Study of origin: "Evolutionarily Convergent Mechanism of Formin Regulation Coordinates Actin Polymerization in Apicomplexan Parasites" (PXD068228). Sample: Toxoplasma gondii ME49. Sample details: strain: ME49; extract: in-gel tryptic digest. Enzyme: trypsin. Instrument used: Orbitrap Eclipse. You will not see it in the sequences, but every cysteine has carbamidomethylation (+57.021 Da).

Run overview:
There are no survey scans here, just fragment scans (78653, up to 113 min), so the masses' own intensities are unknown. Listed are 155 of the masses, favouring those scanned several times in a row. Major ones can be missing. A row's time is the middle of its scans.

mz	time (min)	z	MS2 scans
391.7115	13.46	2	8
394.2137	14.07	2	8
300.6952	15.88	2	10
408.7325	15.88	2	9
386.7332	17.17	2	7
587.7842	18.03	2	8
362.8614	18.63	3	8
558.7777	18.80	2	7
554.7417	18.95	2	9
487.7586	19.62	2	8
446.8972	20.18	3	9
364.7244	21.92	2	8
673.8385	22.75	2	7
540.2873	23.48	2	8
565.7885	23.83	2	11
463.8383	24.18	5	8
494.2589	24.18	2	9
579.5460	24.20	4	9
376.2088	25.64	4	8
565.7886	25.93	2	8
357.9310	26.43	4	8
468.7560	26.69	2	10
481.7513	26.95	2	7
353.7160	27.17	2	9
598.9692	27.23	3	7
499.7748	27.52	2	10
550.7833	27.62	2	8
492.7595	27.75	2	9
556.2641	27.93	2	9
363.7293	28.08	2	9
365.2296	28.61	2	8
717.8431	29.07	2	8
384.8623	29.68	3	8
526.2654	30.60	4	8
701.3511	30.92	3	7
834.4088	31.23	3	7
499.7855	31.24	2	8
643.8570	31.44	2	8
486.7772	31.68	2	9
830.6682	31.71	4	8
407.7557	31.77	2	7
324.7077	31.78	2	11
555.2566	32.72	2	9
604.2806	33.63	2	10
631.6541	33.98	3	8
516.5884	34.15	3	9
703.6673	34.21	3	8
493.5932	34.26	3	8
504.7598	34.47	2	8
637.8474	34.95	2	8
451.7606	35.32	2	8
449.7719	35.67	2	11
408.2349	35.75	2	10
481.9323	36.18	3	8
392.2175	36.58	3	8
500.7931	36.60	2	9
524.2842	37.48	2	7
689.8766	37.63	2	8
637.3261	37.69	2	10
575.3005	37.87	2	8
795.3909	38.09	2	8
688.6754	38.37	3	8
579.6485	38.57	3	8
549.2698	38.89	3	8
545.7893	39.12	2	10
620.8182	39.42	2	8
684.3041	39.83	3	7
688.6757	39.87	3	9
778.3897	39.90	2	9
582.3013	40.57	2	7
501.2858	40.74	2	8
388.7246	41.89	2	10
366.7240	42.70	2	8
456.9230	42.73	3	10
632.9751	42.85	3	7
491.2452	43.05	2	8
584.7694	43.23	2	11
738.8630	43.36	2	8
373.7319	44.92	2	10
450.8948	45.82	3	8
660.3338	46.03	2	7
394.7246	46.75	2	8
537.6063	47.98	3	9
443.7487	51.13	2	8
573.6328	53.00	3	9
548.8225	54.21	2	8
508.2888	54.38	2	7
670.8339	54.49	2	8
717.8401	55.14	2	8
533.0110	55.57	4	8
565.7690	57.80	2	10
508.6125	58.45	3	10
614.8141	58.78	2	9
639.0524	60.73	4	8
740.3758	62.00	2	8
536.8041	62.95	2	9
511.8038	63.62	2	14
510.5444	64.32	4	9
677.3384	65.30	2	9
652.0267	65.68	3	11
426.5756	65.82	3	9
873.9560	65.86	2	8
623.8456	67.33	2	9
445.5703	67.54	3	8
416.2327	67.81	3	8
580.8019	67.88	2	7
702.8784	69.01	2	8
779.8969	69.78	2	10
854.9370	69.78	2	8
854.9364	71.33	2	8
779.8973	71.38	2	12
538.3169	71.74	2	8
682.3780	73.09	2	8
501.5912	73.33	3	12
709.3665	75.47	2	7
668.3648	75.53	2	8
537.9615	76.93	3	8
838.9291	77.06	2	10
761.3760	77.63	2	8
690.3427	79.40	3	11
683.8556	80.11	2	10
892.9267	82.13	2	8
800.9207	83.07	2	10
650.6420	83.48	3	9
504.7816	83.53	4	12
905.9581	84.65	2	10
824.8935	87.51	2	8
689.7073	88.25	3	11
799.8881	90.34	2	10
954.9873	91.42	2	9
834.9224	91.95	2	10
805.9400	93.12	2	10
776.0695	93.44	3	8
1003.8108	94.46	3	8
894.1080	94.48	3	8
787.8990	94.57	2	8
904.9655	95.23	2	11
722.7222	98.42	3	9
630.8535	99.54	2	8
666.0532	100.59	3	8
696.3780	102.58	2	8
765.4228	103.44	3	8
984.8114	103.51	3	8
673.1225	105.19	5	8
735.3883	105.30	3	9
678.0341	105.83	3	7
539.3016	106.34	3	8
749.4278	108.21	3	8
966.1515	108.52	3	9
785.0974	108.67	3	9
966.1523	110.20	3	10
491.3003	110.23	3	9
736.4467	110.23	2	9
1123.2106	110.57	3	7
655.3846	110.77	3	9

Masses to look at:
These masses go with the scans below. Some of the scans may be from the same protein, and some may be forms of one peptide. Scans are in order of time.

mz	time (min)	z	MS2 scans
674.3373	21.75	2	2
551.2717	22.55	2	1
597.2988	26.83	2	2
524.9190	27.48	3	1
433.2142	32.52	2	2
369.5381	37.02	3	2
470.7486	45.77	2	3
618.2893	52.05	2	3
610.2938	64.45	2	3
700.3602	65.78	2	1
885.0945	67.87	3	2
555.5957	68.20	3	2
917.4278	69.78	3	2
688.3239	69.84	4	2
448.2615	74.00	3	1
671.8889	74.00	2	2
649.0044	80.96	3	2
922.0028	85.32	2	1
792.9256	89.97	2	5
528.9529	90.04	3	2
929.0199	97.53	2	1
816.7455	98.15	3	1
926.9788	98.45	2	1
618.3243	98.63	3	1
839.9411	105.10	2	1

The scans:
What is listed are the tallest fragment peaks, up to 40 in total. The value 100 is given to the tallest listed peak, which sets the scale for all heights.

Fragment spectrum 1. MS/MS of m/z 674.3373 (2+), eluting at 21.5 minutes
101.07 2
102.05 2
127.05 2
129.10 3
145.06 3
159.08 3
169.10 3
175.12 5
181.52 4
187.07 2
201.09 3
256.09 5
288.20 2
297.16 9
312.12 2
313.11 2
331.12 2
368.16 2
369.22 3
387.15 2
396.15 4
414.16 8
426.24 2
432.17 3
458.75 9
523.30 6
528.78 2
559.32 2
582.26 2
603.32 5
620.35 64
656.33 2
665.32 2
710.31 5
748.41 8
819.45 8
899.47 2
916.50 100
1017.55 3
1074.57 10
Call: GSEGTPAQPPGPPR
Confidence in the match: 0.99
From: Uncharacterized protein (TGME49_275990, S8GTN7)
Assignments: 916.50 (y9), 620.35 (y6), 1074.57 (y11), 297.16 (int(PAQ)), 458.75 (y9(2+)), 819.45 (y8), 414.16 (b5-H2O), 748.41 (y7), 523.30 (y5), 603.32 (y6-NH3), 710.31 (b8-H2O), 256.09 (b3-H2O), 175.12 (y1), 432.17 (b5), 1017.55 (y10), 169.10 (int(PA)), 369.22 (y3), 145.06 (b2), 159.08 (int(GT)), 331.12 (b4), 528.78 (y11-H2O(2+)), 582.26 (b7-H2O), 187.07 (int(EG)), 102.05 (imm E), 426.24 (y4), 313.11 (b4-H2O), 899.47 (y9-NH3), 127.05 (b2-H2O), 101.07 (imm Q)

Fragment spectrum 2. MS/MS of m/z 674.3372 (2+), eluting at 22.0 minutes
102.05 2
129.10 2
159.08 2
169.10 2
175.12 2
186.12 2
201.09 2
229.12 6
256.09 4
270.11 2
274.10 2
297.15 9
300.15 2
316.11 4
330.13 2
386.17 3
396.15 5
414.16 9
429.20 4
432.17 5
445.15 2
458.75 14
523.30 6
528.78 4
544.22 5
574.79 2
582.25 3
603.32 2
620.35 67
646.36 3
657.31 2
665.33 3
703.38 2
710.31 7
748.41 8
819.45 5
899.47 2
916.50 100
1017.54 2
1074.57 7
Same precursor as scan 1 and at about the same time. Recurring here: scan 1's y5, y6, y7, y8, y9, y9(2+), y10 and y11.
Call: GSEGTPAQPPGPPR
Confidence in the match: 0.99
From: Uncharacterized protein (TGME49_275990, S8GTN7)
Assignments: 916.50 (y9), 620.35 (y6), 458.75 (y9(2+)), 414.16 (b5-H2O), 297.15 (int(PAQ)), 748.41 (y7), 1074.57 (y11), 710.31 (b8-H2O), 523.30 (y5), 819.45 (y8), 432.17 (b5), 528.78 (y11-H2O(2+)), 256.09 (b3-H2O), 665.33 (p-H2O(2+)), 582.25 (b7-H2O), 603.32 (y6-NH3), 899.47 (y9-NH3), 1017.54 (y10), 175.12 (y1), 169.10 (int(PA)), 274.10 (b3), 159.08 (int(GT)), 102.05 (imm E)

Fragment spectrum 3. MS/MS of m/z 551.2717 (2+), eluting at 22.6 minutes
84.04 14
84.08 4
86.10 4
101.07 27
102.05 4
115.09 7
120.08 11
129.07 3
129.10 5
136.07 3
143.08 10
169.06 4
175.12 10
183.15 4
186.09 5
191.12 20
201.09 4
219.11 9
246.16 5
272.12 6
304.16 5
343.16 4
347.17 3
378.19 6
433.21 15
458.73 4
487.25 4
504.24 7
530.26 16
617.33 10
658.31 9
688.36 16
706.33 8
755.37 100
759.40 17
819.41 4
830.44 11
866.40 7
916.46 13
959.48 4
Call: AFQPGAPEER
Confidence in the match: 0.99
From: Uncharacterized protein (TGME49_275990, S8GTN7)
Assignments: 755.37 (y7), 101.07 (imm Q), 191.12 (a2), 530.26 (y4), 84.04 (imm E-H2O), 120.08 (imm F), 175.12 (y1), 219.11 (b2), 658.31 (y6), 866.40 (y8-NH3), 378.19 (y7(2+)), 304.16 (y2), 102.05 (imm E), 129.07 (int(GA)), 347.17 (b3)

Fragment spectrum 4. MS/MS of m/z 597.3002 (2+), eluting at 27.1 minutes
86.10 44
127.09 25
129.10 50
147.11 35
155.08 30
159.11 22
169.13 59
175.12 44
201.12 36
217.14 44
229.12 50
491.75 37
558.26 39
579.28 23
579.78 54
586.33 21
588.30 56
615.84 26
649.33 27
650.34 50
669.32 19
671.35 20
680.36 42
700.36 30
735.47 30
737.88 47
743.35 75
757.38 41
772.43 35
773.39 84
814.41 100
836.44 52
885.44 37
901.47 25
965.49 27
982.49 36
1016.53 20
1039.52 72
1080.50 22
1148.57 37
Call: GPGPAGGPLGEER
Confidence in the match: 0.99
From: Uncharacterized protein (TGME49_275990, S8GTN7)
Assignments: 814.41 (y8), 1039.52 (y11), 588.30 (p-H2O(2+)), 86.10 (imm L/I), 175.12 (y1), 757.38 (y7), 491.75 (y10(2+)), 885.44 (y9), 982.49 (y10), 700.36 (y6), 155.08 (b2), 127.09 (a2)

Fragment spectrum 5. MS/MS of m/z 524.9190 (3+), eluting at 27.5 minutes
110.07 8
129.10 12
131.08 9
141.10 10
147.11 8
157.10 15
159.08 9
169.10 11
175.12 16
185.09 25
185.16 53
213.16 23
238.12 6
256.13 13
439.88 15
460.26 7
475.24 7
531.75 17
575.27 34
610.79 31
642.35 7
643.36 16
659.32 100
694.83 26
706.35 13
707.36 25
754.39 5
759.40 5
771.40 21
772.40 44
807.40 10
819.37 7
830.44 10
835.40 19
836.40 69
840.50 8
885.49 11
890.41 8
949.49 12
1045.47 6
Call: SPAPASPFQDDRER
Confidence in the match: 0.99
From: Uncharacterized protein (TGME49_275990, S8GTN7)
Assignments: 659.32 (y11(2+)), 575.27 (y9(2+)), 610.79 (y10(2+)), 694.83 (y12(2+)), 185.09 (b2), 531.75 (y8(2+)), 175.12 (y1), 157.10 (a2), 439.88 (y11(3+)), 256.13 (b3), 460.26 (y3), 238.12 (b3-H2O), 1045.47 (y8-NH3)

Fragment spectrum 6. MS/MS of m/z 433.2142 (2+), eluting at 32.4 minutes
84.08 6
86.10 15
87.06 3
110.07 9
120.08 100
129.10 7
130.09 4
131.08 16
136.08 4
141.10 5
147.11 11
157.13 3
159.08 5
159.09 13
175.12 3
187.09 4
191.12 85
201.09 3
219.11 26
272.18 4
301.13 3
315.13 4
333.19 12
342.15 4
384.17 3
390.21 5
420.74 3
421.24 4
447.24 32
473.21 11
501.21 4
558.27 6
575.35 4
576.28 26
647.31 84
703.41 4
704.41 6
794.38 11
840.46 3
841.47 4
Call: AFAEGGWK
Confidence in the match: 0.99
From: Thioredoxin domain-containing protein (TGME49_247350, A0A125YFL4)
Assignments: 120.08 (imm F), 191.12 (a2), 647.31 (y6), 447.24 (y4), 219.11 (b2), 576.28 (y5), 159.09 (imm W), 333.19 (y2), 147.11 (y1), 794.38 (y7), 129.10 (y1-H2O), 558.27 (y5-H2O), 84.08 (imm K-NH3), 390.21 (y3), 130.09 (y1-NH3), 315.13 (int(AEGG)), 201.09 (int(AE)), 301.13 (int(GGW))

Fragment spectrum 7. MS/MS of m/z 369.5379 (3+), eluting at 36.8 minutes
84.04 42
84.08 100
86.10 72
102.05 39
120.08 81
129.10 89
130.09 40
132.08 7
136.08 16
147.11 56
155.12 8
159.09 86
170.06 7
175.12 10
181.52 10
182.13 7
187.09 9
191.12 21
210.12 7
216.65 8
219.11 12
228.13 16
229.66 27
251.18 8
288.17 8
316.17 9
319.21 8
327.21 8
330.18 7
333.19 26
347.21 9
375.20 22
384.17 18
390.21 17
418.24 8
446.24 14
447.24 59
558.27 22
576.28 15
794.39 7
Against scan 6, this peptide measures about 241.18 Da heavier. Shared peaks include that scan's y1, y2, y3, y4, y5 and y7.
Call: LKAFAEGGWK
Confidence in the match: 0.99
From: Thioredoxin domain-containing protein (TGME49_247350, A0A125YFL4)
Assignments: 84.08 (imm K-NH3), 129.10 (y1-H2O), 159.09 (imm W), 120.08 (imm F), 86.10 (imm L/I), 447.24 (y4), 147.11 (y1), 84.04 (imm E-H2O), 130.09 (y1-NH3), 102.05 (imm E), 333.19 (y2), 558.27 (y5-H2O), 191.12 (int(AF-CO)), 390.21 (y3), 576.28 (y5), 219.11 (int(AF)), 316.17 (y2-NH3), 347.21 (int(KAF)), 418.24 (int(KAFA)), 794.39 (y7)

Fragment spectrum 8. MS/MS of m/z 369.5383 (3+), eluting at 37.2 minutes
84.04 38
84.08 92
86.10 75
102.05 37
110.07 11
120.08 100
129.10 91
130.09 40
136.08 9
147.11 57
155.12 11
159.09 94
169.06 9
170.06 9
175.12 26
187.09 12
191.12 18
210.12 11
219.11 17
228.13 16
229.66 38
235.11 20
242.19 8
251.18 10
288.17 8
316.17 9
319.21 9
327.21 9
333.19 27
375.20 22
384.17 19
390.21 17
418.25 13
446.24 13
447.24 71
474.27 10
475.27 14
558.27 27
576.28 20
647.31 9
Same precursor as scan 7 and at about the same time. Shared peaks include scan 7's y1, y2, y3, y4 and y5.
Call: LKAFAEGGWK
Confidence in the match: 0.99
From: Thioredoxin domain-containing protein (TGME49_247350, A0A125YFL4)
Assignments: 120.08 (imm F), 159.09 (imm W), 84.08 (imm K-NH3), 129.10 (y1-H2O), 86.10 (imm L/I), 447.24 (y4), 147.11 (y1), 130.09 (y1-NH3), 84.04 (imm E-H2O), 102.05 (imm E), 333.19 (y2), 558.27 (y5-H2O), 576.28 (y5), 191.12 (int(AF-CO)), 219.11 (int(AF)), 390.21 (y3), 418.25 (int(KAFA)), 647.31 (y6), 316.17 (y2-NH3), 242.19 (b2)

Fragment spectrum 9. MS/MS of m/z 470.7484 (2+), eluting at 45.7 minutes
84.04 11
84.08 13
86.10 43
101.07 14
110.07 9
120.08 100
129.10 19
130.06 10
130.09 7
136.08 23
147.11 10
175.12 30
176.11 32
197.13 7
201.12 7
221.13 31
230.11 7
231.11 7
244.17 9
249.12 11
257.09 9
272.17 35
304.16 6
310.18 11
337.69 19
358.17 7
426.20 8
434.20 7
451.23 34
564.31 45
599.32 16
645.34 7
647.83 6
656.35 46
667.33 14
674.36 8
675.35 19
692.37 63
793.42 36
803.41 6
Call: FTQIFER
Confidence in the match: 0.99
From: Thioredoxin family redox-active protein, putative (TGME49_289180, A0A125YMW5)
Assignments: 120.08 (imm F), 692.37 (y5), 564.31 (y4), 86.10 (imm L/I), 793.42 (y6), 451.23 (y3), 221.13 (a2), 175.12 (y1), 675.35 (y5-NH3), 337.69 (y5-H2O(2+)), 101.07 (imm Q), 84.04 (imm E-H2O), 249.12 (b2), 674.36 (y5-H2O), 231.11 (b2-H2O), 230.11 (int(TQ)), 434.20 (y3-NH3), 304.16 (y2)

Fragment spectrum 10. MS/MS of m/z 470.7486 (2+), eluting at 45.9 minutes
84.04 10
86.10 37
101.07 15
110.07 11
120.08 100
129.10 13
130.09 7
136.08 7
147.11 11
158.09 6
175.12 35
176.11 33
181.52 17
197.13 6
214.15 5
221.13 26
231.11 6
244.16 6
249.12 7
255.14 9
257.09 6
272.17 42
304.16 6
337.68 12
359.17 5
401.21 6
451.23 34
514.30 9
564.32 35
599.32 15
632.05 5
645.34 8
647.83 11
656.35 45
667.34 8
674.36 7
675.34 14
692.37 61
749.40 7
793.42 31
Same precursor as scan 9 and at about the same time. Shared peaks include that scan's b2, y1, y2, y3, y4, y5 and y6.
Call: FTQIFER
Confidence in the match: 0.99
From: Thioredoxin family redox-active protein, putative (TGME49_289180, A0A125YMW5)
Assignments: 120.08 (imm F), 692.37 (y5), 86.10 (imm L/I), 564.32 (y4), 175.12 (y1), 451.23 (y3), 793.42 (y6), 221.13 (a2), 101.07 (imm Q), 675.34 (y5-NH3), 337.68 (y5-H2O(2+)), 84.04 (imm E-H2O), 249.12 (b2), 674.36 (y5-H2O), 304.16 (y2), 231.11 (b2-H2O), 158.09 (y1-NH3), 359.17 (b3-H2O)

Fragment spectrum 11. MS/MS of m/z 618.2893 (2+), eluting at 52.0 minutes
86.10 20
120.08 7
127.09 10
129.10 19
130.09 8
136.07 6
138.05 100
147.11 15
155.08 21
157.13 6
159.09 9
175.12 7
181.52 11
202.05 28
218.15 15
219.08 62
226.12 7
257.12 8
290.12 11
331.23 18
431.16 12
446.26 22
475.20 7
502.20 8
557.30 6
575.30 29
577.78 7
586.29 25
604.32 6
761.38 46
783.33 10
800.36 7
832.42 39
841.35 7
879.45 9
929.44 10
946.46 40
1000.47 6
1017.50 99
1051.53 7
Call: AM(ox)ANAWEDLAK
Confidence in the match: 0.99
From: Thioredoxin domain-containing protein (TGME49_247350, A0A125YFL4)
Assignments: 1017.50 (y9), 219.08 (b2), 761.38 (y6), 946.46 (y8), 832.42 (y7), 575.30 (y5), 586.29 (p-CH4SO(2+)), 446.26 (y4), 155.08 (b2-CH4SO), 86.10 (imm L/I), 129.10 (y1-H2O), 331.23 (y3), 147.11 (y1), 218.15 (y2), 431.16 (int(WED)), 290.12 (b3), 929.44 (y8-NH3), 159.09 (imm W), 257.12 (int(ANA)), 130.09 (y1-NH3), 502.20 (int(AWED)), 226.12 (b3-CH4SO), 841.35 (b8-CH4SO), 475.20 (b5), 557.30 (y5-H2O), 1000.47 (y9-NH3)

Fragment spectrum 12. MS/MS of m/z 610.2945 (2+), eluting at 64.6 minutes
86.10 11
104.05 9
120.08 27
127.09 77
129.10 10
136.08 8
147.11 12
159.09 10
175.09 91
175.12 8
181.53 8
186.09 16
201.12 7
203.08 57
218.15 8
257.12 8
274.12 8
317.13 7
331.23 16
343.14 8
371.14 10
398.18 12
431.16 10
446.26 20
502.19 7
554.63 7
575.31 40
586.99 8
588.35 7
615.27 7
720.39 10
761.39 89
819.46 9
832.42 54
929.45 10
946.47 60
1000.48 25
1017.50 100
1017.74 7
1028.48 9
Compared with scan 11, the neutral mass is about 15.99 Da lighter. Recurring here: that scan's y2, y3, y4, y5, y6, y7, y8 and y9. Moved by the same mass: that scan's b2 to 203.08, b3 to 274.12.
Call: AMANAWEDLAK
Confidence in the match: 0.99
From: Thioredoxin domain-containing protein (TGME49_247350, A0A125YFL4)
Assignments: 1017.50 (y9), 175.09 (a2), 761.39 (y6), 946.47 (y8), 203.08 (b2), 832.42 (y7), 575.31 (y5), 1000.48 (y9-NH3), 446.26 (y4), 331.23 (y3), 186.09 (int(AN)), 147.11 (y1), 86.10 (imm L/I), 371.14 (b4-NH3), 431.16 (int(WED)), 129.10 (y1-H2O), 159.09 (imm W), 104.05 (imm M), 218.15 (y2), 274.12 (b3), 257.12 (int(ANA)), 502.19 (int(AWED)), 317.13 (int(MAN)), 201.12 (y2-NH3)

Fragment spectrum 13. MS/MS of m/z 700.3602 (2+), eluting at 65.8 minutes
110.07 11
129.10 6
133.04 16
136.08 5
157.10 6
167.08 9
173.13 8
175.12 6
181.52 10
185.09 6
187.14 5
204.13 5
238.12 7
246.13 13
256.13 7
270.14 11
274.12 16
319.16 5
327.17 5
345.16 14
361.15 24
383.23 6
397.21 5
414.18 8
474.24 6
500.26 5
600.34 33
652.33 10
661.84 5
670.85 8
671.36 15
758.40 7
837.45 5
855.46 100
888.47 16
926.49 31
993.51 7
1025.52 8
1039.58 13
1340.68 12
Call: SLCLAPSAPALDGK
Confidence in the match: 0.90
From: Thioredoxin family redox-active protein, putative (TGME49_289180, A0A125YMW5)
Assignments: 855.46 (y9), 600.34 (y6), 926.49 (y10), 361.15 (b3), 274.12 (int(LC)), 133.04 (imm C(cam)), 345.16 (int(CLA)), 1039.58 (y11), 246.13 (int(LC-CO)), 167.08 (int(PS-H2O)), 173.13 (a2), 256.13 (int(APS)), 238.12 (int(APS-H2O)), 758.40 (y8), 185.09 (int(PS)), 129.10 (y1-H2O), 157.10 (int(PS-CO)), 474.24 (b4), 319.16 (y3), 397.21 (int(PALD)), 327.17 (int(APSA)), 204.13 (y2), 837.45 (y9-H2O)

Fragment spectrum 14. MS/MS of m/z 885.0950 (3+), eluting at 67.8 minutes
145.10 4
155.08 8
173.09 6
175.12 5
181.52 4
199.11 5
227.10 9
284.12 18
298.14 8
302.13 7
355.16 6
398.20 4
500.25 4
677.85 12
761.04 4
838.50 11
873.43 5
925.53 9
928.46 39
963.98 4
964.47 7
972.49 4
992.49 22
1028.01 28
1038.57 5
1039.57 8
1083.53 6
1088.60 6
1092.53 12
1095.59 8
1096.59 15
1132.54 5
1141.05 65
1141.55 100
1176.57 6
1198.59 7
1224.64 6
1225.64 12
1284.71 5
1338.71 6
Call: ATEAPEAGAPFAADRPEVPECAAGIR
Confidence in the match: 0.99
From: Uncharacterized protein (TGME49_275990, S8GTN7)
Assignments: 1141.55 (y22(2+)+i), 1141.05 (y22(2+)), 928.46 (y17(2+)), 1028.01 (y20(2+)), 992.49 (y19(2+)), 284.12 (b3-H2O), 1092.53 (y21(2+)), 677.85 (y12(2+)), 227.10 (int(PE)), 155.08 (b2-H2O), 298.14 (int(EAP)), 302.13 (b3), 1198.59 (y11), 964.47 (y18(2+)+i), 355.16 (b4-H2O), 173.09 (b2), 1176.57 (y23(2+)), 1083.53 (y10-H2O), 175.12 (y1), 199.11 (int(PE-CO)), 1132.54 (y22-NH3(2+)), 963.98 (y18(2+)), 972.49 (y9), 145.10 (a2)

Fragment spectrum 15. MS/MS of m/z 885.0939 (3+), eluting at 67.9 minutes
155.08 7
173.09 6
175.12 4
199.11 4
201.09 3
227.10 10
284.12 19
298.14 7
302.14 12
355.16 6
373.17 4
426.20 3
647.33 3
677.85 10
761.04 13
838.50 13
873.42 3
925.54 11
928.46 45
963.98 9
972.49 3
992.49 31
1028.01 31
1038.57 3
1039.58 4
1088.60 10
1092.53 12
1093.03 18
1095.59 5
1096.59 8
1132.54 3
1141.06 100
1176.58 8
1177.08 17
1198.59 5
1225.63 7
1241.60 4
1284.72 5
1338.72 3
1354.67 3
Same precursor as scan 14 and at about the same time. Recurring here: that scan's y12(2+), y17(2+), y18(2+), y19(2+), y20(2+), y21(2+), y22(2+) and y23(2+).
Call: ATEAPEAGAPFAADRPEVPECAAGIR
Confidence in the match: 0.99
From: Uncharacterized protein (TGME49_275990, S8GTN7)
Assignments: 1141.06 (y22(2+)), 928.46 (y17(2+)), 1028.01 (y20(2+)), 992.49 (y19(2+)), 284.12 (b3-H2O), 1093.03 (y21(2+)+i), 1177.08 (y23(2+)+i), 1092.53 (y21(2+)), 302.14 (b3), 677.85 (y12(2+)), 227.10 (int(PE)), 963.98 (y18(2+)), 1176.58 (y23(2+)), 298.14 (int(EAP)), 155.08 (b2-H2O), 355.16 (b4-H2O), 173.09 (b2), 1198.59 (y11), 199.11 (int(PE-CO)), 373.17 (b4), 175.12 (y1), 972.49 (y9), 873.42 (y8), 1354.67 (y12), 1132.54 (y22-NH3(2+)), 201.09 (int(EA)), 426.20 (int(PEAGA)), 647.33 (y6)

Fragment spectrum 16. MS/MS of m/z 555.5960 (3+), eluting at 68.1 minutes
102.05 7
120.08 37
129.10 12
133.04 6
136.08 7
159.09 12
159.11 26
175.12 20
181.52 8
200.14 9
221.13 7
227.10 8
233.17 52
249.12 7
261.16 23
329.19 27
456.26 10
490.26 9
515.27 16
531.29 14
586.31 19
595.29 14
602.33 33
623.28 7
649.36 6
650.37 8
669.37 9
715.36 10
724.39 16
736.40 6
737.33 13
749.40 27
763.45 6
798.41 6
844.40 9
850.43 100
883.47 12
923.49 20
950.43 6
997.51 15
Call: GDKFFPEEEAWPGR
Confidence in the match: 0.99
From: Uncharacterized protein (TGME49_275990, S8GTN7)
Assignments: 120.08 (imm F), 329.19 (y3), 175.12 (y1), 586.31 (y5), 515.27 (y4), 595.29 (b5), 737.33 (b13-NH3(2+)), 159.09 (imm W), 715.36 (y6), 844.40 (y7), 102.05 (imm E), 950.43 (b8)

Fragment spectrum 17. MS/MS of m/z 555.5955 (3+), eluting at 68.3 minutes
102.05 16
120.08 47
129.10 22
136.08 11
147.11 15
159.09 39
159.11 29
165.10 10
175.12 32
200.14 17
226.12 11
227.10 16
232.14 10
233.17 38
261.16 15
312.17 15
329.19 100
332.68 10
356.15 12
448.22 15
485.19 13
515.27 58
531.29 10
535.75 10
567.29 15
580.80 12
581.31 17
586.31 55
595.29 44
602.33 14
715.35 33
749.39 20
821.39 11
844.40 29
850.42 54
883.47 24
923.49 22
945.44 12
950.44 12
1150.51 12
The same precursor as scan 16 and at about the same time. The peaks in common include that scan's b5, b8, y1, y3, y4, y5, y6 and y7.
Call: GDKFFPEEEAWPGR
Confidence in the match: 0.99
From: Uncharacterized protein (TGME49_275990, S8GTN7)
Assignments: 329.19 (y3), 515.27 (y4), 586.31 (y5), 120.08 (imm F), 595.29 (b5), 159.09 (imm W), 715.35 (y6), 175.12 (y1), 844.40 (y7), 227.10 (int(PE)), 102.05 (imm E), 567.29 (a5), 312.17 (y3-NH3), 448.22 (b4), 485.19 (int(PEEE)), 950.44 (b8), 1150.51 (b10), 356.15 (int(PEE)), 821.39 (b7), 165.10 (y3(2+)), 535.75 (y9(2+)), 232.14 (y2)

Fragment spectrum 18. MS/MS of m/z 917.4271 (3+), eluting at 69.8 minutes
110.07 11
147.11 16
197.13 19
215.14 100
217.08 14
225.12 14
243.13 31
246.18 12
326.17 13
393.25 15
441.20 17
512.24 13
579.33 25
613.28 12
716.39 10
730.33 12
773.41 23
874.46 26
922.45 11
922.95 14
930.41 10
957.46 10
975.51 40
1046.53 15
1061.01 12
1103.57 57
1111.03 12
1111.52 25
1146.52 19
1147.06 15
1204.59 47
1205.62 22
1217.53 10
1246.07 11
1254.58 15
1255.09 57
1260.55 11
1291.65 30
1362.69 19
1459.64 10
Call: ELTDATFEHDTQASTGATTGHWFVK
Confidence in the match: 0.99
From: Thioredoxin domain-containing protein (TGME49_247350, A0A125YFL4)
Assignments: 215.14 (a2), 1103.57 (y10), 975.51 (y8), 243.13 (b2), 1291.65 (y12), 874.46 (y7), 1111.52 (y20(2+)+i), 579.33 (y4), 773.41 (y6), 1146.52 (y21(2+)), 1362.69 (y13), 197.13 (y3(2+)), 441.20 (b4-H2O), 147.11 (y1), 393.25 (y3), 1046.53 (y9), 1254.58 (y23(2+)), 922.95 (y17(2+)+i), 217.08 (int(TD)), 225.12 (b2-H2O), 326.17 (b3-H2O), 512.24 (b5-H2O), 1111.03 (y20(2+)), 730.33 (b13(2+)), 246.18 (y2), 613.28 (b6-H2O), 922.45 (y17(2+)), 110.07 (imm H), 1260.55 (b11), 1246.07 (y23-NH3(2+)), 930.41 (b18-NH3(2+)), 716.39 (y5), 1459.64 (b13)

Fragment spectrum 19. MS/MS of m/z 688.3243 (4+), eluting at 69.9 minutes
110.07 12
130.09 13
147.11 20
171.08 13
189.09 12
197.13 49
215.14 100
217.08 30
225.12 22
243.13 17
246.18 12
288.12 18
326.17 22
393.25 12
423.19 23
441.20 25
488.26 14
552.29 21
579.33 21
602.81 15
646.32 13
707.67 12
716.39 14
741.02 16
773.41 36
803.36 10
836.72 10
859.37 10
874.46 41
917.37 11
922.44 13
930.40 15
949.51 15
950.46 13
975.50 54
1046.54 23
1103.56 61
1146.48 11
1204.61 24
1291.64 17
The same neutral mass as scan 18, at another charge and at about the same time. Recurring here: that scan's y5, y6, y7, y8, y9, y10, y12 and y17(2+).
Call: ELTDATFEHDTQASTGATTGHWFVK
Confidence in the match: 0.99
From: Thioredoxin domain-containing protein (TGME49_247350, A0A125YFL4)
Assignments: 215.14 (a2), 1103.56 (y10), 975.50 (y8), 197.13 (y3(2+)), 874.46 (y7), 773.41 (y6), 217.08 (int(TD)), 441.20 (b4-H2O), 1204.61 (y11), 1046.54 (y9), 225.12 (b2-H2O), 326.17 (b3-H2O), 552.29 (y10(2+)), 579.33 (y4), 147.11 (y1), 288.12 (int(TDA)), 1291.64 (y12), 243.13 (b2), 741.02 (y20(3+)), 602.81 (y11(2+)), 930.40 (b18-NH3(2+)), 716.39 (y5), 488.26 (y8(2+)), 130.09 (y1-NH3), 646.32 (y12(2+)), 171.08 (int(ST-H2O)), 922.44 (y17(2+)), 393.25 (y3), 246.18 (y2), 189.09 (int(ST)), 110.07 (imm H), 836.72 (y23(3+))

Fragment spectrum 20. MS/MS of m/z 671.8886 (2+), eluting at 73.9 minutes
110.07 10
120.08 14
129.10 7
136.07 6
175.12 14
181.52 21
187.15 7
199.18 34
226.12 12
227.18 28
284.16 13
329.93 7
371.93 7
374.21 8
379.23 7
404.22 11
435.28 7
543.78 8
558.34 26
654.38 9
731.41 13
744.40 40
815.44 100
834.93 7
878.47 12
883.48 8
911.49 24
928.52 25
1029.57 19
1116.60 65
Call: LLSTIAADALAQR
Confidence in the match: 0.99
From: Uncharacterized protein (TGME49_275990, S8GTN7)
Assignments: 815.44 (y8), 1116.60 (y11), 744.40 (y7), 199.18 (a2), 227.18 (b2), 558.34 (y5), 928.52 (y9), 911.49 (y9-NH3), 1029.57 (y10), 175.12 (y1), 374.21 (y3)

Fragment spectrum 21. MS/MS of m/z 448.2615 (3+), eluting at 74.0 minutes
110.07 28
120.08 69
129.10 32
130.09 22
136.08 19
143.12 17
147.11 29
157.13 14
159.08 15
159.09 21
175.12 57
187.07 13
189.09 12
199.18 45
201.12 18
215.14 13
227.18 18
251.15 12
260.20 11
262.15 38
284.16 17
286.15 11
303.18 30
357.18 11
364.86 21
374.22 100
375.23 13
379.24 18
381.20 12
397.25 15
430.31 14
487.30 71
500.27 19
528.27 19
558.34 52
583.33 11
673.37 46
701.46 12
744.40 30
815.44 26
Same neutral mass as scan 20, in a different charge state and at about the same time. The peaks in common include scan 20's b2, y1, y3, y5, y7 and y8.
Call: LLSTIAADALAQR
Confidence in the match: 0.99
From: Uncharacterized protein (TGME49_275990, S8GTN7)
Assignments: 374.22 (y3), 487.30 (y4), 175.12 (y1), 558.34 (y5), 673.37 (y6), 199.18 (a2), 303.18 (y2), 744.40 (y7), 815.44 (y8), 227.18 (b2), 201.12 (int(LS)), 159.08 (int(AD-CO)), 397.25 (b4-H2O), 215.14 (int(TI)), 187.07 (int(AD)), 189.09 (int(ST)), 286.15 (y2-NH3), 357.18 (y3-NH3)

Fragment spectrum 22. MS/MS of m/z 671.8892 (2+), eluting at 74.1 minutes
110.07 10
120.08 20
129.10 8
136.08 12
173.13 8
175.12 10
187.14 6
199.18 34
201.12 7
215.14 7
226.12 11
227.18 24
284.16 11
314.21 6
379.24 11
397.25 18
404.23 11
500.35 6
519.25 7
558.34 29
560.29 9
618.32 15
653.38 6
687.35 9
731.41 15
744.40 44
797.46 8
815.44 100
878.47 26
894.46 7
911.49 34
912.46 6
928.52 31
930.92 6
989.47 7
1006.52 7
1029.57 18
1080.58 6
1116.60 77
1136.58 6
Same neutral mass as scan 21, in a different charge state and at about the same time. Shared peaks include that scan's b2, y1, y5, y7 and y8.
Call: LLSTIAADALAQR
Confidence in the match: 0.99
From: Uncharacterized protein (TGME49_275990, S8GTN7)
Assignments: 815.44 (y8), 1116.60 (y11), 744.40 (y7), 199.18 (a2), 911.49 (y9-NH3), 928.52 (y9), 558.34 (y5), 227.18 (b2), 397.25 (b4-H2O), 1029.57 (y10), 175.12 (y1), 173.13 (int(LS-CO)), 215.14 (int(TI)), 201.12 (int(LS)), 314.21 (b3), 187.14 (int(TI-CO))

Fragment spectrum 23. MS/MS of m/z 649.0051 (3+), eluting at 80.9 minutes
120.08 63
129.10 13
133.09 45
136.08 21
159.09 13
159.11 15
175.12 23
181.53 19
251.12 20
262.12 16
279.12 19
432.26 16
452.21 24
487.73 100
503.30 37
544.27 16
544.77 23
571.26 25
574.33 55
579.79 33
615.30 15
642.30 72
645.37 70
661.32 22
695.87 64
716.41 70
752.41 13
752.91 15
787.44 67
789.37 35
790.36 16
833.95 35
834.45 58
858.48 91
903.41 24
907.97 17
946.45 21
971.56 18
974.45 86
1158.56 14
Call: RGGGDGAAFNALAAAAAASVAR
Confidence in the match: 0.99
From: Uncharacterized protein (TGME49_275990, S8GTN7)
Assignments: 487.73 (b11(2+)), 858.48 (y10), 974.45 (b11), 642.30 (b8), 716.41 (y8), 645.37 (y7), 787.44 (y9), 120.08 (imm F), 574.33 (y6), 503.30 (y5), 789.37 (b9), 579.79 (b13(2+)), 571.26 (b7), 903.41 (b10), 452.21 (b10(2+)), 175.12 (y1), 946.45 (a11), 432.26 (y4), 544.27 (b12(2+)), 262.12 (int(FN)), 615.30 (b14(2+)), 1158.56 (b13)

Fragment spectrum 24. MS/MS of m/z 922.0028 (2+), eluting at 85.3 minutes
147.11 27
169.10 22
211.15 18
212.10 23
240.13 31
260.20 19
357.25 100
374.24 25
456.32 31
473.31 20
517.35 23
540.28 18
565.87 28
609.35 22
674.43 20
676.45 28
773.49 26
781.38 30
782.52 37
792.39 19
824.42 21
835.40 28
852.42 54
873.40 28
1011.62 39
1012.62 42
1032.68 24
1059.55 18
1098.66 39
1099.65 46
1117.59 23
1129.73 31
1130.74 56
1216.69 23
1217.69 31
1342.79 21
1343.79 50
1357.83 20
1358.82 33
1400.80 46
Call: EVSGAGPFSGTAPVIVNLK
Confidence in the match: 0.90
From: Uncharacterized protein (TGME49_275990, S8GTN7)
Assignments: 1099.65 (y11+i), 1012.62 (y10+i), 1098.66 (y11), 1011.62 (y10), 782.52 (y7), 147.11 (y1), 374.24 (y3), 1342.79 (y13), 473.31 (y4), 260.20 (y2)
Likely interfering peptide: NPTPAASAAAPAAEGQGGGGPPPIGVIVPIK [z=3] - 212.10 (b2), 357.25 (y3), 456.32 (y4), 781.38 (b9), 852.42 (b10), 1032.68 (y10), 1129.73 (y11), 1357.83 (y15)

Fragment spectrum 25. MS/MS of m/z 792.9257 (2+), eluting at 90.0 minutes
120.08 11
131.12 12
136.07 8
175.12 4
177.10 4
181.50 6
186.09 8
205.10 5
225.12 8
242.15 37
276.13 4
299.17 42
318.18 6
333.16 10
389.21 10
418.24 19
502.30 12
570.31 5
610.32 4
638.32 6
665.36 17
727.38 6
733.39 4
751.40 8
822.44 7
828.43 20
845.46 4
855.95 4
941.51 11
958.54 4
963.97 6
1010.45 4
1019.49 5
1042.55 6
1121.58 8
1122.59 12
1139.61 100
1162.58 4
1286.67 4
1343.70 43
Call: IQGFPTLYYLANGK
Confidence in the match: 0.99
From: Thioredoxin domain-containing protein (TGME49_247350, A0A125YFL4)
Assignments: 1139.61 (y10), 1343.70 (y12), 299.17 (b3), 242.15 (b2), 828.43 (y7), 665.36 (y6), 502.30 (y5), 1122.59 (y10-NH3), 120.08 (imm F), 941.51 (y8), 389.21 (y4), 333.16 (int(QGF)), 225.12 (b2-NH3), 186.09 (int(QG)), 136.07 (imm Y), 751.40 (int(PTLYYL)), 727.38 (y13-H2O(2+)), 318.18 (y3), 1042.55 (y9), 638.32 (int(PTLYY)), 205.10 (int(GF)), 570.31 (y10(2+)), 1286.67 (y11), 177.10 (int(GF-CO))

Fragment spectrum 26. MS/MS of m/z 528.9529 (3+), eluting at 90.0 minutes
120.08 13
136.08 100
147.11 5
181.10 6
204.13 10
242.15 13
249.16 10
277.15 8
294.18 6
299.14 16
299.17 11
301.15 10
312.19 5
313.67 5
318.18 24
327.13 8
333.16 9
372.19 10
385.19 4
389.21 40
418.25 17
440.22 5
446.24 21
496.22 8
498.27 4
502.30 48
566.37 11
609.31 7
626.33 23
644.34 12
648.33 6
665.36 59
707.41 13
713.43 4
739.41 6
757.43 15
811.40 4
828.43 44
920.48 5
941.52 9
The same neutral mass as scan 25, at another charge and at about the same time. Shared peaks include scan 25's b2, b3, y3, y4, y5, y6, y7 and y8.
Call: IQGFPTLYYLANGK
Confidence in the match: 0.99
From: Thioredoxin domain-containing protein (TGME49_247350, A0A125YFL4)
Assignments: 136.08 (imm Y), 665.36 (y6), 502.30 (y5), 828.43 (y7), 389.21 (y4), 318.18 (y3), 626.33 (b6-H2O), 446.24 (b4), 418.25 (a4), 299.14 (int(YY-CO)), 757.43 (b7), 120.08 (imm F), 242.15 (b2), 644.34 (b6), 299.17 (b3), 372.19 (y4-NH3), 249.16 (int(LY-CO)), 204.13 (y2), 301.15 (y3-NH3), 333.16 (int(QGF)), 941.52 (y8), 327.13 (int(YY)), 277.15 (int(LY)), 648.33 (y6-NH3), 294.18 (int(PTL-H2O)), 739.41 (b7-H2O), 920.48 (b8), 312.19 (int(PTL)), 440.22 (int(LYY)), 147.11 (y1), 811.40 (y7-NH3)

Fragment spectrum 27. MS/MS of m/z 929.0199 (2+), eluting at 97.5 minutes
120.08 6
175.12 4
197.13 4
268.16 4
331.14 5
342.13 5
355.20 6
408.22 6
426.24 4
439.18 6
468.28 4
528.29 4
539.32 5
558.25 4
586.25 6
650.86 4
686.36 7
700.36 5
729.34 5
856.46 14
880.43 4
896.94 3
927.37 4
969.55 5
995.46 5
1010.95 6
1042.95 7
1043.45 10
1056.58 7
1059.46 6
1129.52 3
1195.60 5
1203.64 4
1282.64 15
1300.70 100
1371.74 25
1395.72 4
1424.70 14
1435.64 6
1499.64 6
Call: ATLSLAPFSLGLSAGPQAR
Confidence in the match: 0.99
From: Uncharacterized protein (TGME49_275990, S8GTN7)
Assignments: 1300.70 (y13), 1371.74 (y14), 856.46 (y9), 686.36 (y7), 1056.58 (y11), 355.20 (b4-H2O), 120.08 (imm F), 539.32 (b6-H2O), 969.55 (y10), 650.86 (y13(2+)), 468.28 (b5-H2O), 1203.64 (y12), 175.12 (y1), 268.16 (b3-H2O), 528.29 (y5)

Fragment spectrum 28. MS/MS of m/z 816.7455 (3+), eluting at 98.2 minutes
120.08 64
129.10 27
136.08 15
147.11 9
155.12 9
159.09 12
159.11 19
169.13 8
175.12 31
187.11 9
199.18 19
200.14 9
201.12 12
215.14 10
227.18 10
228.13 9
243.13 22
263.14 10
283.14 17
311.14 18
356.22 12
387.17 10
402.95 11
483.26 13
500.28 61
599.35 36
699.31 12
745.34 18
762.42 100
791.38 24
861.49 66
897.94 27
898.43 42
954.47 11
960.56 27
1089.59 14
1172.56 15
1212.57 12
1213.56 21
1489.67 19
Call: FYNCLKPTGMFEVVYVPLDR
Confidence in the match: 0.90
From: Thioredoxin family redox-active protein, putative (TGME49_289180, A0A125YMW5)
Assignments: 762.42 (y6), 861.49 (y7), 120.08 (imm F), 500.28 (y4), 599.35 (y5), 175.12 (y1), 960.56 (y8), 311.14 (b2), 283.14 (a2), 136.08 (imm Y), 1089.59 (y9), 483.26 (y4-NH3), 387.17 (int(PTGM)), 263.14 (int(VY))

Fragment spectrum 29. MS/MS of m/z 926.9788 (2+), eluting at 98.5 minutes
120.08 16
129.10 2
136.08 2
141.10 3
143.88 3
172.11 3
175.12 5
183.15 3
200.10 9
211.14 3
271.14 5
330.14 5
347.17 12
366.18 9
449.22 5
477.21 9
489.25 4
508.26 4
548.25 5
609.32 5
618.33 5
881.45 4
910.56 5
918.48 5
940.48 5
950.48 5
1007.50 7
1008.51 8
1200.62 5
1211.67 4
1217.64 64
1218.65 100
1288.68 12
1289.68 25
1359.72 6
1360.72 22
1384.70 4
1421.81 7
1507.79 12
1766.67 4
Call: QAFFAAPLGGFQGPAFAR
Confidence in the match: 0.99
From: Uncharacterized protein (TGME49_275990, S8GTN7)
Assignments: 1217.64 (y12), 120.08 (imm F), 347.17 (b3), 1288.68 (y13), 200.10 (b2), 477.21 (b4-NH3), 366.18 (int(AFF)), 1008.51 (y10+i), 1007.50 (y10), 1359.72 (y14), 548.25 (b5-NH3), 618.33 (y6), 1200.62 (y12-NH3), 950.48 (y9), 175.12 (y1), 609.32 (y12(2+)), 330.14 (b3-NH3), 211.14 (int(PL)), 172.11 (a2), 183.15 (int(PL-CO))

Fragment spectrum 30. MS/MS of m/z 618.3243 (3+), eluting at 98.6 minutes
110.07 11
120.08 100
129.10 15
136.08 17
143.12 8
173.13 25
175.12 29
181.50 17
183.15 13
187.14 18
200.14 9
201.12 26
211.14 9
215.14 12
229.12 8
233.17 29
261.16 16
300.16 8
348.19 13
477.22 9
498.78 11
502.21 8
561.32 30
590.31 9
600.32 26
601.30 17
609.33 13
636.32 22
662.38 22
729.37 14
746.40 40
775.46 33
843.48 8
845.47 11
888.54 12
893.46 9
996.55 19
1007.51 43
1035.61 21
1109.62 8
The same neutral mass as scan 29, at another charge and at about the same time. The peaks in common include that scan's y1, y10 and y12(2+).
Call: QAFFAAPLGGFQGPAFAR
Confidence in the match: 0.90
From: Uncharacterized protein (TGME49_275990, S8GTN7)
Assignments: 120.08 (imm F), 1007.51 (y10), 746.40 (y7), 561.32 (y5), 175.12 (y1), 600.32 (int(PLGGFQ)), 636.32 (b6), 729.37 (y7-NH3), 609.33 (y12(2+)), 183.15 (int(PL-CO)), 211.14 (int(PL)), 893.46 (y8), 477.22 (b4-NH3)

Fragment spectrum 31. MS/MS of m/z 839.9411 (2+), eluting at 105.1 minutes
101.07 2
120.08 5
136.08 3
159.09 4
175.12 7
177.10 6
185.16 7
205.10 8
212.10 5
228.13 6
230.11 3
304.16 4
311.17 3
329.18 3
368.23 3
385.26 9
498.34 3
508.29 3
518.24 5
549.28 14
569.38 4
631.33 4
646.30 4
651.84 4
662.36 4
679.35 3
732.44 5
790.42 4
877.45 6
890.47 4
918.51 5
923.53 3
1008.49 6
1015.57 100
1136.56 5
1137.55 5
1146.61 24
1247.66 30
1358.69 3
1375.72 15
Call: GFVQTMPWYALPLR
Confidence in the match: 0.99
From: Thioredoxin family redox-active protein, putative (TGME49_289180, A0A125YMW5)
Assignments: 1015.57 (y8), 1247.66 (y10), 1146.61 (y9), 1375.72 (y11), 385.26 (y3), 205.10 (b2), 175.12 (y1), 228.13 (int(VQ)), 177.10 (a2), 120.08 (imm F), 732.44 (y6), 518.24 (int(PWYA)), 918.51 (y7), 212.10 (int(QT-H2O)), 569.38 (y5), 304.16 (b3), 159.09 (imm W), 631.33 (int(PWYAL)), 646.30 (b6-H2O), 508.29 (y8(2+)), 136.08 (imm Y), 329.18 (int(VQT)), 498.34 (y4), 311.17 (int(VQT-H2O)), 1358.69 (y11-NH3), 679.35 (y11-H2O(2+)), 230.11 (int(QT)), 368.23 (y3-NH3), 101.07 (imm Q)
Likely interfering peptide: VLPVILHGDASVAGQGVVYETLQMSQLPNYR [z=4] - 549.28 (y4), 662.36 (y5), 790.42 (y6), 877.45 (y7), 1008.49 (y8), 1136.56 (y9)

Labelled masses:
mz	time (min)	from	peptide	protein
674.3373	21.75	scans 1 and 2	GSEGTPAQPPGPPR	Uncharacterized protein (S8GTN7)
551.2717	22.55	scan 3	AFQPGAPEER	Uncharacterized protein (S8GTN7)
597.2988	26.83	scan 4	GPGPAGGPLGEER	Uncharacterized protein (S8GTN7)
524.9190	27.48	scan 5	SPAPASPFQDDRER	Uncharacterized protein (S8GTN7)
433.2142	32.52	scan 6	AFAEGGWK	Thioredoxin domain-containing protein (A0A125YFL4)
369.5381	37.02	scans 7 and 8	LKAFAEGGWK	Thioredoxin domain-containing protein (A0A125YFL4)
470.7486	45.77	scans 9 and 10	FTQIFER	Thioredoxin family redox-active protein, putative (A0A125YMW5)
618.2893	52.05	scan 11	AM(ox)ANAWEDLAK	Thioredoxin domain-containing protein (A0A125YFL4)
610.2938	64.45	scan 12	AMANAWEDLAK	Thioredoxin domain-containing protein (A0A125YFL4)
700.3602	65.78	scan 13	SLCLAPSAPALDGK	Thioredoxin family redox-active protein, putative (A0A125YMW5)
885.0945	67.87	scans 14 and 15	ATEAPEAGAPFAADRPEVPECAAGIR	Uncharacterized protein (S8GTN7)
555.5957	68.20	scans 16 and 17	GDKFFPEEEAWPGR	Uncharacterized protein (S8GTN7)
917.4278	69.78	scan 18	ELTDATFEHDTQASTGATTGHWFVK	Thioredoxin domain-containing protein (A0A125YFL4)
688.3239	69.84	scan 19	ELTDATFEHDTQASTGATTGHWFVK	Thioredoxin domain-containing protein (A0A125YFL4)
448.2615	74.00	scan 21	LLSTIAADALAQR	Uncharacterized protein (S8GTN7)
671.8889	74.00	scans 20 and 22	LLSTIAADALAQR	Uncharacterized protein (S8GTN7)
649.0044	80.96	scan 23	RGGGDGAAFNALAAAAAASVAR	Uncharacterized protein (S8GTN7)
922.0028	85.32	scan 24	EVSGAGPFSGTAPVIVNLK	Uncharacterized protein (S8GTN7)
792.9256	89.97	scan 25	IQGFPTLYYLANGK	Thioredoxin domain-containing protein (A0A125YFL4)
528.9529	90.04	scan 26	IQGFPTLYYLANGK	Thioredoxin domain-containing protein (A0A125YFL4)
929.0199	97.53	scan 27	ATLSLAPFSLGLSAGPQAR	Uncharacterized protein (S8GTN7)
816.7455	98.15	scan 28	FYNCLKPTGMFEVVYVPLDR	Thioredoxin family redox-active protein, putative (A0A125YMW5)
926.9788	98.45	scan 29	QAFFAAPLGGFQGPAFAR	Uncharacterized protein (S8GTN7)
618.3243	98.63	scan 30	QAFFAAPLGGFQGPAFAR	Uncharacterized protein (S8GTN7)
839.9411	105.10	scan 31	GFVQTMPWYALPLR	Thioredoxin family redox-active protein, putative (A0A125YMW5)

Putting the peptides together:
- Scans 1, 2, 3, 4, 5, 14, 15, 16, 17, 20, 21, 22, 23, 24, 27, 29 and 30: 11 peptides of Uncharacterized protein (TGME49_275990, S8GTN7). These scans cover residues 5-26, 234-247, 574-597, 736-780, 834-847, 865-895, 1056-1068 and 1117-1135 of its 1174 residues.
- Scans 6, 7, 8, 11, 12, 18, 19, 25 and 26: 5 peptides of Thioredoxin domain-containing protein (TGME49_247350, A0A125YFL4). These scans cover residues 127-151, 162-172, 197-210 and 223-232 of its 312 residues.
- Scans 9, 10, 13, 28 and 31: 4 peptides of Thioredoxin family redox-active protein, putative (TGME49_289180, A0A125YMW5). These scans cover residues 66-79, 103-122, 129-142 and 186-192 of its 208 residues.